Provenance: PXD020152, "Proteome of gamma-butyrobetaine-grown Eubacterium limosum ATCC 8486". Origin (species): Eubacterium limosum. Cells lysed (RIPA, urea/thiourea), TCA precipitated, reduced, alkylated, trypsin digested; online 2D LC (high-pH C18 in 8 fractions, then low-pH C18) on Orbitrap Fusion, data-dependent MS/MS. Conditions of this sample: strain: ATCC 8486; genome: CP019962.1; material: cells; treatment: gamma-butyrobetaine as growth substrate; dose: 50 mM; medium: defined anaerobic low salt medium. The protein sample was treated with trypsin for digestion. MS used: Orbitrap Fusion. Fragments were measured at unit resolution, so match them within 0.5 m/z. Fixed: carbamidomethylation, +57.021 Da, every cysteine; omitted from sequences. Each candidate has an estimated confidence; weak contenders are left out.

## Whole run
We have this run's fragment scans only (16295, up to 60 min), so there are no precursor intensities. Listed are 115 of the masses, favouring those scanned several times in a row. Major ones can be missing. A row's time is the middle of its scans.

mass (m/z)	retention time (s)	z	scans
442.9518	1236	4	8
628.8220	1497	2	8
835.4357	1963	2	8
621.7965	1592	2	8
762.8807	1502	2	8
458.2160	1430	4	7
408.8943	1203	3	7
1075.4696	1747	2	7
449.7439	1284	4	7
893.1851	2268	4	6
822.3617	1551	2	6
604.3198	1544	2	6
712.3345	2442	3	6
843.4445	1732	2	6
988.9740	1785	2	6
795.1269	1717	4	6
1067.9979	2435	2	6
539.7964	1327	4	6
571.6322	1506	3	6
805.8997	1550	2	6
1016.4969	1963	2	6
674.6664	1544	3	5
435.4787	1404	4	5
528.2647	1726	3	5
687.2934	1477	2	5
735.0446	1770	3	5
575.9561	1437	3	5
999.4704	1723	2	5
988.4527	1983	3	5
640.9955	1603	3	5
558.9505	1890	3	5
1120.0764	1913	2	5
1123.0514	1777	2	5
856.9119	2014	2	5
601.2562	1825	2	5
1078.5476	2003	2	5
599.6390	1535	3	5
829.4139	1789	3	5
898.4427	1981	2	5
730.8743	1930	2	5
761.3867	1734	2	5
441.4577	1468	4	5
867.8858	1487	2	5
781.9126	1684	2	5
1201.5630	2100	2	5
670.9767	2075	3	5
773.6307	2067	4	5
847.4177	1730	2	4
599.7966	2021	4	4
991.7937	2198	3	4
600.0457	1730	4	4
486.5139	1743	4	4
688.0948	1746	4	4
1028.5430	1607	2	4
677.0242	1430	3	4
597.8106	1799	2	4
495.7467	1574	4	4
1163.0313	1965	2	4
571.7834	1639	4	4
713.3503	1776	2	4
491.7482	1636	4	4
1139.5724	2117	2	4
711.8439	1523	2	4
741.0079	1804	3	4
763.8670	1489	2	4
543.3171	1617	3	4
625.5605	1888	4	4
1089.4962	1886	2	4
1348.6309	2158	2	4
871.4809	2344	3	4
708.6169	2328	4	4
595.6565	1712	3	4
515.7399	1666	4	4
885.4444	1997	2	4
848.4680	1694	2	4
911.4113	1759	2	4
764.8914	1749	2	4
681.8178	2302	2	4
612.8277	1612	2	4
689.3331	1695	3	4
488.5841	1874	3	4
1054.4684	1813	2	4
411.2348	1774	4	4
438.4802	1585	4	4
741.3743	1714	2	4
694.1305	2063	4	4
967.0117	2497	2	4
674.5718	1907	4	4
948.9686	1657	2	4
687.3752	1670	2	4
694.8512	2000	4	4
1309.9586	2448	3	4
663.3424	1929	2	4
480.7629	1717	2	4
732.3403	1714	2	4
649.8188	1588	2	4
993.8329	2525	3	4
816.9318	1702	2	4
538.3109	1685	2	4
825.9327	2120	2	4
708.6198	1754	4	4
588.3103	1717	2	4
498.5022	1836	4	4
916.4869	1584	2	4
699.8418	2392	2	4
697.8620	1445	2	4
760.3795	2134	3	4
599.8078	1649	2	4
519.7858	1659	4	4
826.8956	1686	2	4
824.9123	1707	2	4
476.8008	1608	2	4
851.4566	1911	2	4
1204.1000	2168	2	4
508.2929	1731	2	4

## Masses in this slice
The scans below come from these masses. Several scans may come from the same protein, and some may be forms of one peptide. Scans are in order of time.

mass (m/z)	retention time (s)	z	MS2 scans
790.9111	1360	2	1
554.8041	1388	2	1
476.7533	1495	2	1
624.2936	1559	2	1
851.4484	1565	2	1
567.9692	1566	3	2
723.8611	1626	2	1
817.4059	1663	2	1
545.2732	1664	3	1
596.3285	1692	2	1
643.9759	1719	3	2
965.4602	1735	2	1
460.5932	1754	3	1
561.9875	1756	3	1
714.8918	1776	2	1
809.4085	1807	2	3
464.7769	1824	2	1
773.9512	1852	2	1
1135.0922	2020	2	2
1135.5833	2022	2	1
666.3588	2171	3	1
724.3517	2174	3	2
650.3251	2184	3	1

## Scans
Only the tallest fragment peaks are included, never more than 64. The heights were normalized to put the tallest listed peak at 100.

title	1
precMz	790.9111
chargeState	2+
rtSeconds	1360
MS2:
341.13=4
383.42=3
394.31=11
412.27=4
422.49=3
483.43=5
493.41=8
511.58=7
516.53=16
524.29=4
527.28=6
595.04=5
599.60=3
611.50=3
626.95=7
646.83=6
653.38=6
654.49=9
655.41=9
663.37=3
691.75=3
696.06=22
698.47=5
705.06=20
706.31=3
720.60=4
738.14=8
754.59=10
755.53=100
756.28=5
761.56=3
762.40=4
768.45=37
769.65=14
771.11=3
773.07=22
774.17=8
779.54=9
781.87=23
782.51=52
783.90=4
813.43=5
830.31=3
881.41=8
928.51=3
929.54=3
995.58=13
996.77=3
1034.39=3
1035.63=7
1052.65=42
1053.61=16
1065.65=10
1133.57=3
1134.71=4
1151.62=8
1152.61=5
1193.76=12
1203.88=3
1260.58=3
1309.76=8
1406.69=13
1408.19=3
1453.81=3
Identified fragments: 516.53 -> y4, 653.38 -> y5, 768.45 -> y6, 995.58 -> y8, 1052.65 -> y9, 1151.62 -> y10, 626.95 -> y11^2, 1309.76 -> y12, 705.06 -> y13^2, 755.53 -> y14^2, 813.43 -> b9, 928.51 -> b10, 1065.65 -> b11, 1193.76 -> b12, 654.49 -> b13^2, 1406.69 -> b14, 1035.63 -> y9-NH3, 1133.57 -> y10-H2O, 1134.71 -> y10-NH3, 696.06 -> y13-H2O^2, 412.27 -> b5-H2O, 781.87 -> precursor-H2O^2, 769.65 -> y6 M+1, 996.77 -> y8 M+1, 1053.61 -> y9 M+1, 1152.61 -> y10 M+1
Ranking:
1) ATVGTVGNLDHQNVR - secure

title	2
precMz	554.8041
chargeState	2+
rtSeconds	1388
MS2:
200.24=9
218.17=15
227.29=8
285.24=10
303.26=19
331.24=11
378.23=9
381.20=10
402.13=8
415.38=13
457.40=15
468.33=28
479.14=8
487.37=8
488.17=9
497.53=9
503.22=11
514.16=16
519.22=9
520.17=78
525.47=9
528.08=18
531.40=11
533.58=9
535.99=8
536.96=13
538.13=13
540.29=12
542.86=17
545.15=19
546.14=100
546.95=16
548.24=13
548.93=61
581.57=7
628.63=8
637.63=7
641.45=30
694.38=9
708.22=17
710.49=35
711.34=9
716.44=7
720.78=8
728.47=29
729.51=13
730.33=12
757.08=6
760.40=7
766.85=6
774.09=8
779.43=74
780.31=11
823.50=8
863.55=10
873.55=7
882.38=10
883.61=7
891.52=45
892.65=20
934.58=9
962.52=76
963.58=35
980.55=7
Identified fragments: 218.17 -> y2, 381.20 -> y3, 468.33 -> y4, 581.57 -> y5, 694.38 -> y6, 823.50 -> y7, 415.38 -> b3, 641.45 -> b5, 728.47 -> b6, 891.52 -> b7, 962.52 -> b8, 200.24 -> y2-H2O, 710.49 -> b6-H2O, 873.55 -> b7-H2O, 863.55 -> a7, 934.58 -> y8-H2O or a8, 546.14 -> precursor-H2O^2, 711.34 -> b6-H2O M+1, 729.51 -> b6 M+1, 892.65 -> b7 M+1, 963.58 -> b8 M+1
Ranking:
1) REELISYAK - secure

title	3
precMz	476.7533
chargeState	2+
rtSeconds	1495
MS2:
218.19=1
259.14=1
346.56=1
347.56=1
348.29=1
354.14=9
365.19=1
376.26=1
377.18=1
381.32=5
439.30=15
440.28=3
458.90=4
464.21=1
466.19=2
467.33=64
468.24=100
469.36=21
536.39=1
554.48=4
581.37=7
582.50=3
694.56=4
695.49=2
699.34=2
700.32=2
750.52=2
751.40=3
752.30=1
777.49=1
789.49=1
Compared with scan 2, this peptide measures about 156.10 Da lighter. Recurring here: that scan's y2, y3, y4, y5 and y6.
Identified fragments: 218.19 -> y2, 381.32 -> y3, 468.24 -> y4, 581.37 -> y5, 694.56 -> y6, 354.14 -> b3-H2O, 469.36 -> y4 M+1, 582.50 -> y5 M+1
Ranking:
1) EELISYAK - secure

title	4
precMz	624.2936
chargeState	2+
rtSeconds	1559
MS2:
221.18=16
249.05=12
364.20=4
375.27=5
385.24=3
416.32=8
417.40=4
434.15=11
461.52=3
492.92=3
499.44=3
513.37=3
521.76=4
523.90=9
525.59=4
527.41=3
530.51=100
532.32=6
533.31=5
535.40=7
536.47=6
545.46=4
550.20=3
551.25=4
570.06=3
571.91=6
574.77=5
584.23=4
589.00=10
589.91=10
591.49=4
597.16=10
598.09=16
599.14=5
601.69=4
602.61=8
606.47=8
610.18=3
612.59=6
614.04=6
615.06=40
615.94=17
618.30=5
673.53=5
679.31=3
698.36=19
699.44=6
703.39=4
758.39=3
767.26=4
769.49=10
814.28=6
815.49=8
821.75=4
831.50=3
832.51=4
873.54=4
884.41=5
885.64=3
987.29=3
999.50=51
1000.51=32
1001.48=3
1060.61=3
Identified fragments: 434.15 -> y4, 535.40 -> y5, 698.36 -> y6, 769.49 -> y7, 884.41 -> y8, 999.50 -> y9, 249.05 -> b2, 364.20 -> b3, 550.20 -> b5, 814.28 -> b7, 416.32 -> y4-H2O, 532.32 -> b5-H2O, 221.18 -> a2, 615.06 -> precursor-H2O^2, 699.44 -> y6 M+1, 1000.51 -> y9 M+1
Ranking:
1) TFDDAYTSISK - secure

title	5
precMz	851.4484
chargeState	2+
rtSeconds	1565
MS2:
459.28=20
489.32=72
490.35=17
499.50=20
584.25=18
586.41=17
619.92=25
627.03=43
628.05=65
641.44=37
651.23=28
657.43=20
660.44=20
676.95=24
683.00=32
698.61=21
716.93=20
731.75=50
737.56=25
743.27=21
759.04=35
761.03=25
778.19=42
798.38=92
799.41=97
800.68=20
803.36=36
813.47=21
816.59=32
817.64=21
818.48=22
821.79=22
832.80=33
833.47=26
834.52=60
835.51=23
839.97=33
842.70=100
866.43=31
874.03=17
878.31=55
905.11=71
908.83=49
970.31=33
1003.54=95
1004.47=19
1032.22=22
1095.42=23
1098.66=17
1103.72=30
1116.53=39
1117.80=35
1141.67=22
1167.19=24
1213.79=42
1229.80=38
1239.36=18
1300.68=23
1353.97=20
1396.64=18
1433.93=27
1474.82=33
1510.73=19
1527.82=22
Identified fragments: 489.32 -> y4, 866.43 -> y7, 1003.54 -> y8, 1116.53 -> y9, 1229.80 -> y10, 1300.68 -> y11, 651.23 -> y11^2, 586.41 -> b6, 1098.66 -> b10, 1213.79 -> b11, 698.61 -> y12-H2O^2, 818.48 -> b8-H2O, 1510.73 -> b14-NH3 or y13-NH3, 1527.82 -> y13 or b14, 842.70 -> precursor-H2O^2, 490.35 -> y4 M+1, 1004.47 -> y8 M+1
Ranking:
1) SSNIALIHYVDGEKR - secure

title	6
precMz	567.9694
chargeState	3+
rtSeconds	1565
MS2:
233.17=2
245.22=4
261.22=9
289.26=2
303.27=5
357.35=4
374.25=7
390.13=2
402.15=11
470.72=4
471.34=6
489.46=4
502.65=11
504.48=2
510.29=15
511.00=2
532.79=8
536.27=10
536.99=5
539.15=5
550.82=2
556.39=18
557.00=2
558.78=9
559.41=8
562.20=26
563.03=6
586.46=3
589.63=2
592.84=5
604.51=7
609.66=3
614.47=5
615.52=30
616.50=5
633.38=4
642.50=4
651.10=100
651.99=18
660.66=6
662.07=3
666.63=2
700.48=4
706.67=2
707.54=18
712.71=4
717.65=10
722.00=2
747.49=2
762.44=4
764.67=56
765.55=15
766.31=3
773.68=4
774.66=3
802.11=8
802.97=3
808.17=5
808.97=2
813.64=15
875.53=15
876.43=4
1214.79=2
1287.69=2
Identified fragments: 303.27 -> y2, 489.46 -> y4, 245.22 -> y4^2, 502.65 -> y8^2, 558.78 -> y9^2, 615.52 -> y10^2, 651.10 -> y11^2, 707.54 -> y12^2, 808.17 -> y14^2, 289.26 -> b3, 402.15 -> b4, 700.48 -> b13^2, 471.34 -> y4-H2O, 261.22 -> a3, 510.29 -> y13^3 or b14^3, 764.67 -> y13^2 or b14^2, 562.20 -> precursor-H2O^3
Ranking:
1) SSNIALIHYVDGEKR - secure

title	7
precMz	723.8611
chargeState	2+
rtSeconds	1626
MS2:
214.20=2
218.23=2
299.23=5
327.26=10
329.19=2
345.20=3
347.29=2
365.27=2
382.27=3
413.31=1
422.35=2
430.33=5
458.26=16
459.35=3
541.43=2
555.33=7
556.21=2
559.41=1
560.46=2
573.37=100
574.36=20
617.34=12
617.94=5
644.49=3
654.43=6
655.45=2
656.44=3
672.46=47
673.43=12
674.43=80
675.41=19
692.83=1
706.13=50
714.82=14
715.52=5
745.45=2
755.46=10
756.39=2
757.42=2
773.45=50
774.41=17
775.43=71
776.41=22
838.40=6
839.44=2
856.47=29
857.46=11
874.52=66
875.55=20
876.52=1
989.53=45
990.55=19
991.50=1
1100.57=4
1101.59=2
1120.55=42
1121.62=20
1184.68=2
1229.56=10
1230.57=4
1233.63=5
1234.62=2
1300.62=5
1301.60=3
Identified fragments: 218.23 -> y2, 347.29 -> y3, 674.43 -> y6, 775.43 -> y7, 874.52 -> y8, 989.53 -> y9, 1120.55 -> y10, 1233.63 -> y11, 617.34 -> y11^2, 214.20 -> b3, 327.26 -> b4, 458.26 -> b5, 672.46 -> b7, 773.45 -> b8, 1100.57 -> b11, 1229.56 -> b12, 1300.62 -> b13, 656.44 -> y6-H2O, 757.42 -> y7-H2O, 654.43 -> b7-H2O, 755.46 -> b8-H2O, 299.23 -> a4, 430.33 -> a5, 644.49 -> a7, 573.37 -> y5 or b6, 856.47 -> b9-H2O or y8-H2O, 714.82 -> precursor-H2O^2, 655.45 -> b7-H2O M+1, 673.43 -> b7 M+1, 675.41 -> y6 M+1, 774.41 -> b8 M+1, 776.41 -> y7 M+1, 875.55 -> y8 M+1, 990.55 -> y9 M+1, 1101.59 -> b11 M+1, 1121.62 -> y10 M+1, 1230.57 -> b12 M+1, 1234.62 -> y11 M+1, 1301.60 -> b13 M+1
Ranking:
1) GGVIMDVTTPEEAK - secure

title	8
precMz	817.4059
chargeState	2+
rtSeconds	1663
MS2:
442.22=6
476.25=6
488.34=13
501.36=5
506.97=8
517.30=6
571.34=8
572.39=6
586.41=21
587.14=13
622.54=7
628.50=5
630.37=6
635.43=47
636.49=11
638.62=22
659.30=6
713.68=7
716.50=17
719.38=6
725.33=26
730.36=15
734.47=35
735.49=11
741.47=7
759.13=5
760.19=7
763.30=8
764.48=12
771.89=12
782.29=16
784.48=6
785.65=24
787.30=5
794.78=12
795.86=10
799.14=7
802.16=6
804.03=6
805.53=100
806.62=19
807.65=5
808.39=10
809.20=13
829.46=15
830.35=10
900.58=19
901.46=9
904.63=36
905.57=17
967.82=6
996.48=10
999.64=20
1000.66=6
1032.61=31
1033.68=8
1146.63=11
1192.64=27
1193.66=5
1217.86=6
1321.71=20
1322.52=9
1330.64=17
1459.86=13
Identified fragments: 488.34 -> y4, 635.43 -> y5, 734.47 -> y6, 805.53 -> y7, 904.63 -> y8, 1032.61 -> y10, 1192.64 -> y11, 1321.71 -> y12, 725.33 -> y13^2, 442.22 -> b4, 659.30 -> b6, 730.36 -> b7, 829.46 -> b8, 900.58 -> b9, 999.64 -> b10, 1146.63 -> b11, 1330.64 -> b13, 1459.86 -> b14, 716.50 -> y6-H2O or y13-H2O^2, 808.39 -> precursor-H2O^2, 636.49 -> y5 M+1, 735.49 -> y6 M+1, 806.62 -> y7 M+1, 901.46 -> b9 M+1, 905.57 -> y8 M+1, 1000.66 -> b10 M+1, 1033.68 -> y10 M+1, 1193.66 -> y11 M+1, 1322.52 -> y12 M+1
Ranking:
1) IAQECGAVAVM[Oxidation]ALER - secure

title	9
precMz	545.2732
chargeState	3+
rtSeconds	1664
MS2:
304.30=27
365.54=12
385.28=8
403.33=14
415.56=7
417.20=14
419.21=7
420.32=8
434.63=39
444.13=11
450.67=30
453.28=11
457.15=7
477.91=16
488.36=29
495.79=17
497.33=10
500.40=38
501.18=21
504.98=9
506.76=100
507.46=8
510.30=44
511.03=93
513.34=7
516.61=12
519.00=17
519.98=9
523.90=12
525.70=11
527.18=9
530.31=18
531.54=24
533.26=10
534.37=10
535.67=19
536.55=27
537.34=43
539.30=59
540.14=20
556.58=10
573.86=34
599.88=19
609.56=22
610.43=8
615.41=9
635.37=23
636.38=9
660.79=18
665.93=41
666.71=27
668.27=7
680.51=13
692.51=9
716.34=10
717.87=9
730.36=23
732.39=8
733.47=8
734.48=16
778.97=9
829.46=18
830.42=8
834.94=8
Same neutral mass as scan 8, at another charge and at about the same time. Recurring here: scan 8's b8, y4, y5 and y6.
Identified fragments: 304.30 -> y2, 417.20 -> y3, 488.36 -> y4, 635.37 -> y5, 734.48 -> y6, 403.33 -> y7^2, 829.46 -> b8, 450.67 -> b9^2, 500.40 -> b10^2, 573.86 -> b11^2, 609.56 -> b12^2, 665.93 -> b13^2, 730.36 -> b7 or b14^2, 539.30 -> precursor-H2O^3, 636.38 -> y5 M+1, 830.42 -> b8 M+1
Ranking:
1) IAQECGAVAVM[Oxidation]ALER - secure

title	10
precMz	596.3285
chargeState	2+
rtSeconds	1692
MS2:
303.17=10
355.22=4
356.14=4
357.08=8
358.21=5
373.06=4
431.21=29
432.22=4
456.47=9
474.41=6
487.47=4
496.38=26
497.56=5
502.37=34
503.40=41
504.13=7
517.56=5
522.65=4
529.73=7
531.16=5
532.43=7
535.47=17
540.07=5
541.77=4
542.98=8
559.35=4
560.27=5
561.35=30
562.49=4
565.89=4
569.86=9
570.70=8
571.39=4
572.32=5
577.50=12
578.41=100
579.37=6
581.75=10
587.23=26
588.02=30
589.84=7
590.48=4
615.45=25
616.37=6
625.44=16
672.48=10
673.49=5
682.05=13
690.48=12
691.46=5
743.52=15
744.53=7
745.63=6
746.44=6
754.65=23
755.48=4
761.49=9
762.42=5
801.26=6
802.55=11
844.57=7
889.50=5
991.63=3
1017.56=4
Identified fragments: 303.17 -> y2, 502.37 -> y4, 615.45 -> y5, 743.52 -> y6, 844.57 -> y7, 991.63 -> y8, 496.38 -> y8^2, 577.50 -> b5, 690.48 -> b6, 761.49 -> b7, 889.50 -> b8, 1017.56 -> b9, 559.35 -> b5-H2O, 560.27 -> b5-NH3, 672.48 -> b6-H2O, 431.21 -> y3 or b4-H2O, 587.23 -> precursor-H2O^2, 616.37 -> y5 M+1, 691.46 -> b6 M+1, 762.42 -> b7 M+1
Ranking:
1) ISFTQIAQQR - secure

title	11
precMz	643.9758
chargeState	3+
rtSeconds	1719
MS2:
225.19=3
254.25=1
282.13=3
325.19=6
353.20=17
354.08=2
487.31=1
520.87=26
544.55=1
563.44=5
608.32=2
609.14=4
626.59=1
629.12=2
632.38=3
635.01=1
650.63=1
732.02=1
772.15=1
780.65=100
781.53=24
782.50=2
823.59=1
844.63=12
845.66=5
Identified fragments: 325.19 -> y8^3, 780.65 -> y13^2, 520.87 -> y13^3, 844.63 -> y15^2, 563.44 -> y15^3, 225.19 -> b2-H2O, 282.13 -> b3-H2O, 353.20 -> b4-H2O, 354.08 -> b4-H2O M+1
Ranking:
1) EIGAPYNLVCDVHETGR - probable

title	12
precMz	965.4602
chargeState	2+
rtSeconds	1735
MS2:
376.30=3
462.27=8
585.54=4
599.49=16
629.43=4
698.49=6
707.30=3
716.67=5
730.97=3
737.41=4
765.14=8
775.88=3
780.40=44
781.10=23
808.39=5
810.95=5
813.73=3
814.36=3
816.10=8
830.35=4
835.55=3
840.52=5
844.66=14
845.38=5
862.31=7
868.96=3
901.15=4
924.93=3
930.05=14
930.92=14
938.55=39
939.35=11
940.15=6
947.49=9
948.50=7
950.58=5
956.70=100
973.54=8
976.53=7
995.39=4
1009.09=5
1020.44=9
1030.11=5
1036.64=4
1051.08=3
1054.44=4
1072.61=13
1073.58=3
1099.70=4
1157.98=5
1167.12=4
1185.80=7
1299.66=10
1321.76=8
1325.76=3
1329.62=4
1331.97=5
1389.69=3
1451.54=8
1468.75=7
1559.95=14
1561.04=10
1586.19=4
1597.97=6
Identified fragments: 462.27 -> y4, 599.49 -> y5, 698.49 -> y6, 973.54 -> y8, 1072.61 -> y9, 1185.80 -> y10, 1299.66 -> y11, 1559.95 -> y13, 780.40 -> y13^2, 816.10 -> y14^2, 844.66 -> y15^2, 901.15 -> y16^2, 1468.75 -> b13, 1597.97 -> b14, 1054.44 -> y9-H2O, 840.52 -> b8-H2O, 1099.70 -> b10-H2O, 956.70 -> precursor-H2O^2, 1073.58 -> y9 M+1, 1561.04 -> y13 M+1
Ranking:
1) EIGAPYNLVCDVHETGR - secure

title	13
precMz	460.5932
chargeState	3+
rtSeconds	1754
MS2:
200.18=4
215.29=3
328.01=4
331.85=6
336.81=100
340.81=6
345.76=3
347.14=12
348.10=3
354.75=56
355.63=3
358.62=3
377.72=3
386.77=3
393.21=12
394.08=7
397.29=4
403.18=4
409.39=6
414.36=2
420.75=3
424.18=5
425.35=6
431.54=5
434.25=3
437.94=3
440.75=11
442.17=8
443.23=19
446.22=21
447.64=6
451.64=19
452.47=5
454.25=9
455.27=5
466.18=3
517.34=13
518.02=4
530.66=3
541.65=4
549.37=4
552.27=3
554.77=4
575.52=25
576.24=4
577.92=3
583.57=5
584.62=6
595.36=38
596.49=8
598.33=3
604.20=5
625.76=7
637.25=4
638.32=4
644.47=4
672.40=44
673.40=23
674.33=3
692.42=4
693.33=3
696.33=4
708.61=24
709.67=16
Identified fragments: 347.14 -> y3, 672.40 -> y6, 336.81 -> y6^2, 393.21 -> y7^2, 595.36 -> b5, 708.61 -> b6, 354.75 -> b6^2, 517.34 -> b9^2, 442.17 -> y4-H2O, 443.23 -> y4-NH3, 596.49 -> b5 M+1, 673.40 -> y6 M+1
Ranking:
1) RIPVELPDLN[Deamidated]GR - favoured

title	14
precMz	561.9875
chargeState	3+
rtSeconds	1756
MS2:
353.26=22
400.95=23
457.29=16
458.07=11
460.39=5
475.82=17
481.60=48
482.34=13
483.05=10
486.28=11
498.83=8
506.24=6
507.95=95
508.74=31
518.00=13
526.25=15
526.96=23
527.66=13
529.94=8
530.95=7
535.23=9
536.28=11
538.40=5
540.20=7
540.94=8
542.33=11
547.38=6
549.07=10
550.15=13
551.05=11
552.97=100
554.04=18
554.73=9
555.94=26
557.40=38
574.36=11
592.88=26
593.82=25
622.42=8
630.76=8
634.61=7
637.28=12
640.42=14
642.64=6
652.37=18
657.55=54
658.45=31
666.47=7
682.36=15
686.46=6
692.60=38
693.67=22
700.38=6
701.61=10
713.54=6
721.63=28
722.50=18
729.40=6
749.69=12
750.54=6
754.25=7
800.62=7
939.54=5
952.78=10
Identified fragments: 800.62 -> y7, 400.95 -> y7^2, 457.29 -> y8^2, 507.95 -> y9^2, 557.40 -> y10^2, 592.88 -> y11^2, 657.55 -> y12^2, 721.63 -> y13^2, 481.60 -> y13^3, 540.94 -> b10^2, 686.46 -> y6-NH3, 353.26 -> b3-H2O, 652.37 -> b6-H2O, 482.34 -> b9-H2O^2 or b4-H2O
Ranking:
1) EIQEAVTIPVMAKVR - secure

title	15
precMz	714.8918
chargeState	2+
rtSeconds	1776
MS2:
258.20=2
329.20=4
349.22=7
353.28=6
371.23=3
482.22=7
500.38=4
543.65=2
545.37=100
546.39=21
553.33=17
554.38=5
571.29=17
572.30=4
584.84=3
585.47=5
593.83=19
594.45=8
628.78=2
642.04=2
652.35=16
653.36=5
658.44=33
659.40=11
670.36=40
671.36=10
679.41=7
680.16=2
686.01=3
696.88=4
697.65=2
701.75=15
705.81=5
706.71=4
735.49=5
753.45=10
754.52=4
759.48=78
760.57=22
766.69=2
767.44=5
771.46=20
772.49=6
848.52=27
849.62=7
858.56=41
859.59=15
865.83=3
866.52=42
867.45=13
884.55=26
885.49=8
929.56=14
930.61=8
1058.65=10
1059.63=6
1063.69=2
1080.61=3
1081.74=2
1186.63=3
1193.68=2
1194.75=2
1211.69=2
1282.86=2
Identified fragments: 349.22 -> y3, 545.37 -> y5, 658.44 -> y6, 759.48 -> y7, 858.56 -> y8, 929.56 -> y9, 1058.65 -> y10, 1186.63 -> y11, 593.83 -> y11^2, 371.23 -> b3, 500.38 -> b4, 571.29 -> b5, 670.36 -> b6, 771.46 -> b7, 884.55 -> b8, 1080.61 -> b10, 1211.69 -> b11, 353.28 -> b3-H2O, 482.22 -> b4-H2O, 553.33 -> b5-H2O, 652.35 -> b6-H2O, 753.45 -> b7-H2O, 866.52 -> b8-H2O, 1063.69 -> b10-NH3, 1193.68 -> b11-H2O, 546.39 -> y5 M+1, 572.30 -> b5 M+1, 659.40 -> y6 M+1, 671.36 -> b6 M+1, 760.57 -> y7 M+1, 772.49 -> b7 M+1, 859.59 -> y8 M+1, 885.49 -> b8 M+1, 930.61 -> y9 M+1, 1059.63 -> y10 M+1, 1081.74 -> b10 M+1
Ranking:
1) EIQEAVTIPVMAK - secure

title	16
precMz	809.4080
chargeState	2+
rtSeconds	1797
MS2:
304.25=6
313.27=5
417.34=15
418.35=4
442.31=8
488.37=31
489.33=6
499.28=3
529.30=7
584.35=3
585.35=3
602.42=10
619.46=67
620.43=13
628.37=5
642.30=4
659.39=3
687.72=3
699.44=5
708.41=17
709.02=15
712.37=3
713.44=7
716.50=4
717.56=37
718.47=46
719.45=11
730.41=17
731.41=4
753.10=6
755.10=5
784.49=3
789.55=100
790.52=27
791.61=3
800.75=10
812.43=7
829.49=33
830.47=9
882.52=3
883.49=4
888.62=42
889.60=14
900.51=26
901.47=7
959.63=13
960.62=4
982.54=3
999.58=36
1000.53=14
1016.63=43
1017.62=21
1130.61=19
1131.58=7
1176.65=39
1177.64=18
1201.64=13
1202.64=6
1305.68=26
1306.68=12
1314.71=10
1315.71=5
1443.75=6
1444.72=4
Compared with scan 8, the neutral mass is about 16.00 Da lighter. Shared peaks include scan 8's b4, b6, b7, b8, b9, b10 and y4. Moved by the same mass: that scan's b11 to 1130.61, b13 to 1314.71, b14 to 1443.75, y5 to 619.46, y6 to 718.47.
Identified fragments: 304.25 -> y2, 417.34 -> y3, 488.37 -> y4, 619.46 -> y5, 718.47 -> y6, 789.55 -> y7, 888.62 -> y8, 959.63 -> y9, 1016.63 -> y10, 1176.65 -> y11, 1305.68 -> y12, 717.56 -> y13^2, 753.10 -> y14^2, 313.27 -> b3, 442.31 -> b4, 659.39 -> b6, 730.41 -> b7, 829.49 -> b8, 900.51 -> b9, 999.58 -> b10, 1130.61 -> b11, 1201.64 -> b12, 1314.71 -> b13, 1443.75 -> b14, 708.41 -> y13-H2O^2, 584.35 -> b5-H2O, 585.35 -> b5-NH3, 642.30 -> b6-NH3, 712.37 -> b7-H2O, 713.44 -> b7-NH3, 812.43 -> b8-NH3, 882.52 -> b9-H2O, 883.49 -> b9-NH3, 982.54 -> b10-NH3, 602.42 -> b5 or y5-NH3, 800.75 -> precursor-H2O^2, 418.35 -> y3 M+1, 489.33 -> y4 M+1, 620.43 -> y5 M+1, 719.45 -> y6 M+1, 731.41 -> b7 M+1, 790.52 -> y7 M+1, 830.47 -> b8 M+1, 889.60 -> y8 M+1, 901.47 -> b9 M+1, 960.62 -> y9 M+1, 1000.53 -> b10 M+1, 1017.62 -> y10 M+1, 1131.58 -> b11 M+1, 1177.64 -> y11 M+1, 1202.64 -> b12 M+1, 1306.68 -> y12 M+1, 1315.71 -> b13 M+1, 1444.72 -> b14 M+1
Ranking:
1) IAQECGAVAVMALER - secure

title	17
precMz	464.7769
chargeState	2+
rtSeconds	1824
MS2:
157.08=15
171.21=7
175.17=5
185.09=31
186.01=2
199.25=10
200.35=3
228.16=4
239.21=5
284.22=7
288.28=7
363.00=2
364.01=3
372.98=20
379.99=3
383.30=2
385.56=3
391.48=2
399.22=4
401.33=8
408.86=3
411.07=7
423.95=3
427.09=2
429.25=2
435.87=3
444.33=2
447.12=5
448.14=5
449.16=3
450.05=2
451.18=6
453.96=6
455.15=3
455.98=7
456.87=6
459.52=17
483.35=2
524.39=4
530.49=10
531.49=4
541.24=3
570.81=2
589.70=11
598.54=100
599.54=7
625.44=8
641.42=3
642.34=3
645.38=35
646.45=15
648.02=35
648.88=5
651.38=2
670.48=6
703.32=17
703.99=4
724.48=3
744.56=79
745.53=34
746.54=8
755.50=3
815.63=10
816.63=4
Identified fragments: 175.17 -> y1, 288.28 -> y2, 401.33 -> y3, 530.49 -> y4, 645.38 -> y5, 744.56 -> y6, 372.98 -> y6^2, 815.63 -> y7, 185.09 -> b2, 284.22 -> b3, 399.22 -> b4, 641.42 -> b6, 383.30 -> y3-H2O, 157.08 -> a2 or y1-H2O, 531.49 -> y4 M+1, 646.45 -> y5 M+1, 745.53 -> y6 M+1, 816.63 -> y7 M+1
Ranking:
1) LAVDELLR - secure

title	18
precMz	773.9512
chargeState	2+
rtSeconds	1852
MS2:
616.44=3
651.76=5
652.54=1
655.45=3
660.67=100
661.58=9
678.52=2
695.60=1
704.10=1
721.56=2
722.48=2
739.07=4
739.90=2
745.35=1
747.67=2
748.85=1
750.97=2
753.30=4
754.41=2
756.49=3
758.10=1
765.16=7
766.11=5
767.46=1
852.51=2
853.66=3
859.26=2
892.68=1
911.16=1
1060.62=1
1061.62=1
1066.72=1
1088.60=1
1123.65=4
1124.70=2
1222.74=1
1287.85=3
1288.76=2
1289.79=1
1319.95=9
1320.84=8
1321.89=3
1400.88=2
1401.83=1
Identified fragments: 616.44 -> y5, 753.30 -> y6, 852.51 -> y7, 1123.65 -> y10, 1319.95 -> y12, 660.67 -> y12^2, 1287.85 -> b12, 765.16 -> precursor-H2O^2, 754.41 -> y6 M+1, 1124.70 -> y10 M+1, 1288.76 -> b12 M+1, 1320.84 -> y12 M+1
Ranking:
1) NIPVGTLVHNIELK - secure

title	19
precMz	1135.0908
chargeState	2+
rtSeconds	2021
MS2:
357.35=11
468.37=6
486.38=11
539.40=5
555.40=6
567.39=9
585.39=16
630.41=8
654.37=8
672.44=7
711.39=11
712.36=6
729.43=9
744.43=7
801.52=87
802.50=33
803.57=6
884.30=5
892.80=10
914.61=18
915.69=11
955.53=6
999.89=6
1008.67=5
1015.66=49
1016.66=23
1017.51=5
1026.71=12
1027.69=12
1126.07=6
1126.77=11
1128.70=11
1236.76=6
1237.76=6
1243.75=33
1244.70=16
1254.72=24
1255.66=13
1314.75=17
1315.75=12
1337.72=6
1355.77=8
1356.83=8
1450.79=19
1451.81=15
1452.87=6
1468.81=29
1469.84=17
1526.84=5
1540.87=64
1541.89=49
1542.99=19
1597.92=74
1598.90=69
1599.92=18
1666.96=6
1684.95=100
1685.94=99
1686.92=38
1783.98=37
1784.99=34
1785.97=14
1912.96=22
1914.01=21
Identified fragments: 357.35 -> y3, 630.41 -> y5, 744.43 -> y6, 801.52 -> y7, 914.61 -> y8, 1015.66 -> y9, 1128.70 -> y10, 1243.75 -> y11, 1314.75 -> y12, 1540.87 -> y14, 1597.92 -> y15, 1684.95 -> y16, 1783.98 -> y17, 892.80 -> y17^2, 999.89 -> y19^2, 486.38 -> b5, 585.39 -> b6, 672.44 -> b7, 729.43 -> b8, 955.53 -> b10, 1026.71 -> b11, 1254.72 -> b13, 1355.77 -> b14, 1468.81 -> b15, 1912.96 -> b19, 1666.96 -> y16-H2O, 468.37 -> b5-H2O, 567.39 -> b6-H2O, 654.37 -> b7-H2O, 711.39 -> b8-H2O, 1008.67 -> b11-H2O, 1236.76 -> b13-H2O, 1237.76 -> b13-NH3, 1337.72 -> b14-H2O, 1450.79 -> b15-H2O, 1126.07 -> precursor-H2O^2, 712.36 -> b8-H2O M+1, 802.50 -> y7 M+1, 915.69 -> y8 M+1, 1016.66 -> y9 M+1, 1244.70 -> y11 M+1, 1255.66 -> b13 M+1, 1315.75 -> y12 M+1, 1356.83 -> b14 M+1, 1451.81 -> b15-H2O M+1, 1469.84 -> b15 M+1, 1541.89 -> y14 M+1, 1598.90 -> y15 M+1, 1685.94 -> y16 M+1, 1784.99 -> y17 M+1, 1914.01 -> b19 M+1
Ranking:
1) VGDTIVSGPEADITIGNCLPLK - secure

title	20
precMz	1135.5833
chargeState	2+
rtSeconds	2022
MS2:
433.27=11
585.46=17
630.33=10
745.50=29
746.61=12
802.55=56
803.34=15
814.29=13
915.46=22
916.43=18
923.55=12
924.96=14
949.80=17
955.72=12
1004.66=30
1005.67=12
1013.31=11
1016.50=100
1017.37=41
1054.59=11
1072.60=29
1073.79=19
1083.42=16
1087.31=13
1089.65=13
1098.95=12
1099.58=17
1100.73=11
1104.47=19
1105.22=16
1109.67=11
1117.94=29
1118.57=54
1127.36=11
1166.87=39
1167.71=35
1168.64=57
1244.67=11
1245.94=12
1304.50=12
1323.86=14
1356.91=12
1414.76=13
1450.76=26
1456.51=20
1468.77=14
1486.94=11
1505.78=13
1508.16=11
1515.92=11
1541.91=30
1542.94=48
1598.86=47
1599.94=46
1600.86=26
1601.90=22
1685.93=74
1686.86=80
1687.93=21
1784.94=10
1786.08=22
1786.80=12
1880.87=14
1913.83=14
Against scan 19, this peptide measures about 0.99 Da heavier. Recurring here: scan 19's b6, b15 and y5.
Identified fragments: 630.33 -> y5, 745.50 -> y6, 802.55 -> y7, 915.46 -> y8, 1016.50 -> y9, 1244.67 -> y11, 1541.91 -> y14, 1598.86 -> y15, 1685.93 -> y16, 1784.94 -> y17, 949.80 -> y18^2, 585.46 -> b6, 1468.77 -> b15, 1450.76 -> b15-H2O, 746.61 -> y6 M+1, 1017.37 -> y9 M+1, 1599.94 -> y15 M+1, 1686.86 -> y16 M+1
Ranking:
1) VGDTIVSGPEADITIGN[Deamidated]CLPLK - secure

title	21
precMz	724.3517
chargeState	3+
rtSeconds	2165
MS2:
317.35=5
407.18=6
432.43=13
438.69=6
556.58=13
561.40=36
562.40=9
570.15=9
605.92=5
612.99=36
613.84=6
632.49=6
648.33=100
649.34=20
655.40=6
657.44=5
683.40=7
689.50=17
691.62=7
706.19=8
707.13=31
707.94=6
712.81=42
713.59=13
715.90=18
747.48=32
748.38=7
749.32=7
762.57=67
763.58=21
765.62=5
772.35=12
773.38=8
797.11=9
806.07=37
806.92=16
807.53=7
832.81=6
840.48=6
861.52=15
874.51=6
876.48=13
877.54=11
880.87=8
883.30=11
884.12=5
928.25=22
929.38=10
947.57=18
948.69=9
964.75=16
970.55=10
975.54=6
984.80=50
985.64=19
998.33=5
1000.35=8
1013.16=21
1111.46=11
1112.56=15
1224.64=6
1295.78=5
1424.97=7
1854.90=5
Identified fragments: 317.35 -> y3, 432.43 -> y4, 561.40 -> y5, 648.33 -> y6, 747.48 -> y7, 876.48 -> y8, 947.57 -> y9, 883.30 -> y16^2, 964.75 -> y17^2, 1000.35 -> y18^2, 407.18 -> b4, 657.44 -> b6, 772.35 -> b7, 1111.46 -> b10, 556.58 -> b10^2, 1224.64 -> b11, 612.99 -> b11^2, 1295.78 -> b12, 712.81 -> b13^2, 762.57 -> b14^2, 806.07 -> b15^2, 1854.90 -> b17, 928.25 -> b17^2, 984.80 -> b18^2, 1013.16 -> b19^2, 691.62 -> y13-H2O^2, 797.11 -> b15-H2O^2, 861.52 -> b16-H2O^2, 975.54 -> b18-H2O^2, 970.55 -> a9, 562.40 -> y5 M+1, 649.34 -> y6 M+1, 748.38 -> y7 M+1, 948.69 -> y9 M+1
Ranking:
1) ATAYYSDPEILAEVSEDLGK - secure

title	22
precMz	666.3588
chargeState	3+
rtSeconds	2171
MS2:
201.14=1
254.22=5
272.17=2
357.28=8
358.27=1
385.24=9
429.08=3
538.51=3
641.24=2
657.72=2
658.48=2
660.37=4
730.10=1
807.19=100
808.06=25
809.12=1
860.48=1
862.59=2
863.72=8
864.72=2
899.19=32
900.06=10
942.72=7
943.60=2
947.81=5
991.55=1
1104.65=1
Identified fragments: 807.19 -> y14^2, 538.51 -> y14^3, 863.72 -> y15^2, 899.19 -> y16^2, 942.72 -> y17^2, 201.14 -> b2, 272.17 -> b3, 385.24 -> b4, 254.22 -> b3-H2O, 357.28 -> a4, 660.37 -> precursor-H2O^3
Ranking:
1) LSAIPGLEDIESHIVFEK - probable

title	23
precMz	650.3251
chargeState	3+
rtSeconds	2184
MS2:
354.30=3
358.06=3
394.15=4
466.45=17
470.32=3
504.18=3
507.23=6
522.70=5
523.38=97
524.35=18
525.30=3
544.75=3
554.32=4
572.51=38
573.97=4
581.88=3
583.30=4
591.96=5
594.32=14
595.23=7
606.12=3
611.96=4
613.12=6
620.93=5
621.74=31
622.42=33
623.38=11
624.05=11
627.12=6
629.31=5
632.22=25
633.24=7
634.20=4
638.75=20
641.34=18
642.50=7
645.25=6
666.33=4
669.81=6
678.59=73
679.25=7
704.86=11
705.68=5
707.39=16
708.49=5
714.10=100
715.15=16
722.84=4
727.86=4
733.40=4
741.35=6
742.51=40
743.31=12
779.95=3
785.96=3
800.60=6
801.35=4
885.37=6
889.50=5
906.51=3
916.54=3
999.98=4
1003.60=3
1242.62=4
Identified fragments: 466.45 -> y3, 523.38 -> y4, 594.32 -> y5, 707.39 -> y6, 358.06 -> b3, 572.51 -> b10^2, 1242.62 -> b11, 621.74 -> b11^2, 678.59 -> b12^2, 714.10 -> b13^2, 742.51 -> b14^2, 583.30 -> b5-NH3, 704.86 -> b13-H2O^2, 524.35 -> y4 M+1, 595.23 -> y5 M+1, 708.49 -> y6 M+1
Ranking:
1) QNDLEESVEVVIAGYQR - probable

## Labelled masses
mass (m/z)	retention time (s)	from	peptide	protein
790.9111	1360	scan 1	ATVGTVGNLDHQNVR	rplB
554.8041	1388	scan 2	REELISYAK	pdxS
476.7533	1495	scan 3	EELISYAK	pdxS
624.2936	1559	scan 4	TFDDAYTSISK	Dehydrosqualene desaturase (A0AAC9W384)
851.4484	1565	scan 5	SSNIALIHYVDGEKR	rplB
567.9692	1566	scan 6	SSNIALIHYVDGEKR	rplB
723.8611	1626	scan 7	GGVIMDVTTPEEAK	pdxS
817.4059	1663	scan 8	IAQECGAVAVM[Oxidation]ALER	pdxS
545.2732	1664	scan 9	IAQECGAVAVM[Oxidation]ALER	pdxS
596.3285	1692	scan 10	ISFTQIAQQR	ftsH4
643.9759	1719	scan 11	EIGAPYNLVCDVHETGR	pdxS
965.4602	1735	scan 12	EIGAPYNLVCDVHETGR	pdxS
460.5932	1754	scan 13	RIPVELPDLN[Deamidated]GR (uncertain)	ftsH4, if the peptide is right
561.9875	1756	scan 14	EIQEAVTIPVMAKVR	pdxS
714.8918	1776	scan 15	EIQEAVTIPVMAK	pdxS
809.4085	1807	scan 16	IAQECGAVAVMALER	pdxS
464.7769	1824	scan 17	LAVDELLR	Dehydrosqualene desaturase (A0AAC9W384)
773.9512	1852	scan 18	NIPVGTLVHNIELK	rplB
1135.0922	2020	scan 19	VGDTIVSGPEADITIGNCLPLK	rplB
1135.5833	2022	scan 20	VGDTIVSGPEADITIGN[Deamidated]CLPLK	rplB
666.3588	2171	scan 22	LSAIPGLEDIESHIVFEK	Dehydrosqualene desaturase (A0AAC9W384)
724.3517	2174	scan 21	ATAYYSDPEILAEVSEDLGK	pdxS
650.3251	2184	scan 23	QNDLEESVEVVIAGYQR	ftsH4

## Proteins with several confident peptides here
- Scans 1, 5, 6, 18, 19 and 20: 4 peptides of Large ribosomal subunit protein uL2 (rplB, A0AAC9W2M6). These scans cover residues 88-102, 112-147 and 190-204 of its 277 residues.
- Scans 2, 3, 7, 8, 9, 11, 12, 14, 15, 16 and 21: 8 peptides of Pyridoxal 5'-phosphate synthase subunit PdxS (pdxS, A0AAC9W1Z8). These scans cover residues 15-43, 65-79, 175-200 and 250-269 of its 290 residues.
- Scans 4, 17 and 22: 3 peptides of Dehydrosqualene desaturase (B2M23_13185, A0AAC9W384). These scans cover residues 165-175, 405-422 and 487-494 of its 499 residues.
- Scans 10 and 23: 2 peptides of ATP-dependent zinc metalloprotease FtsH (ftsH4, A0A6N3HJQ0). These scans cover residues 105-114 and 402-418 of its 611 residues. Scan 13 may belong here too.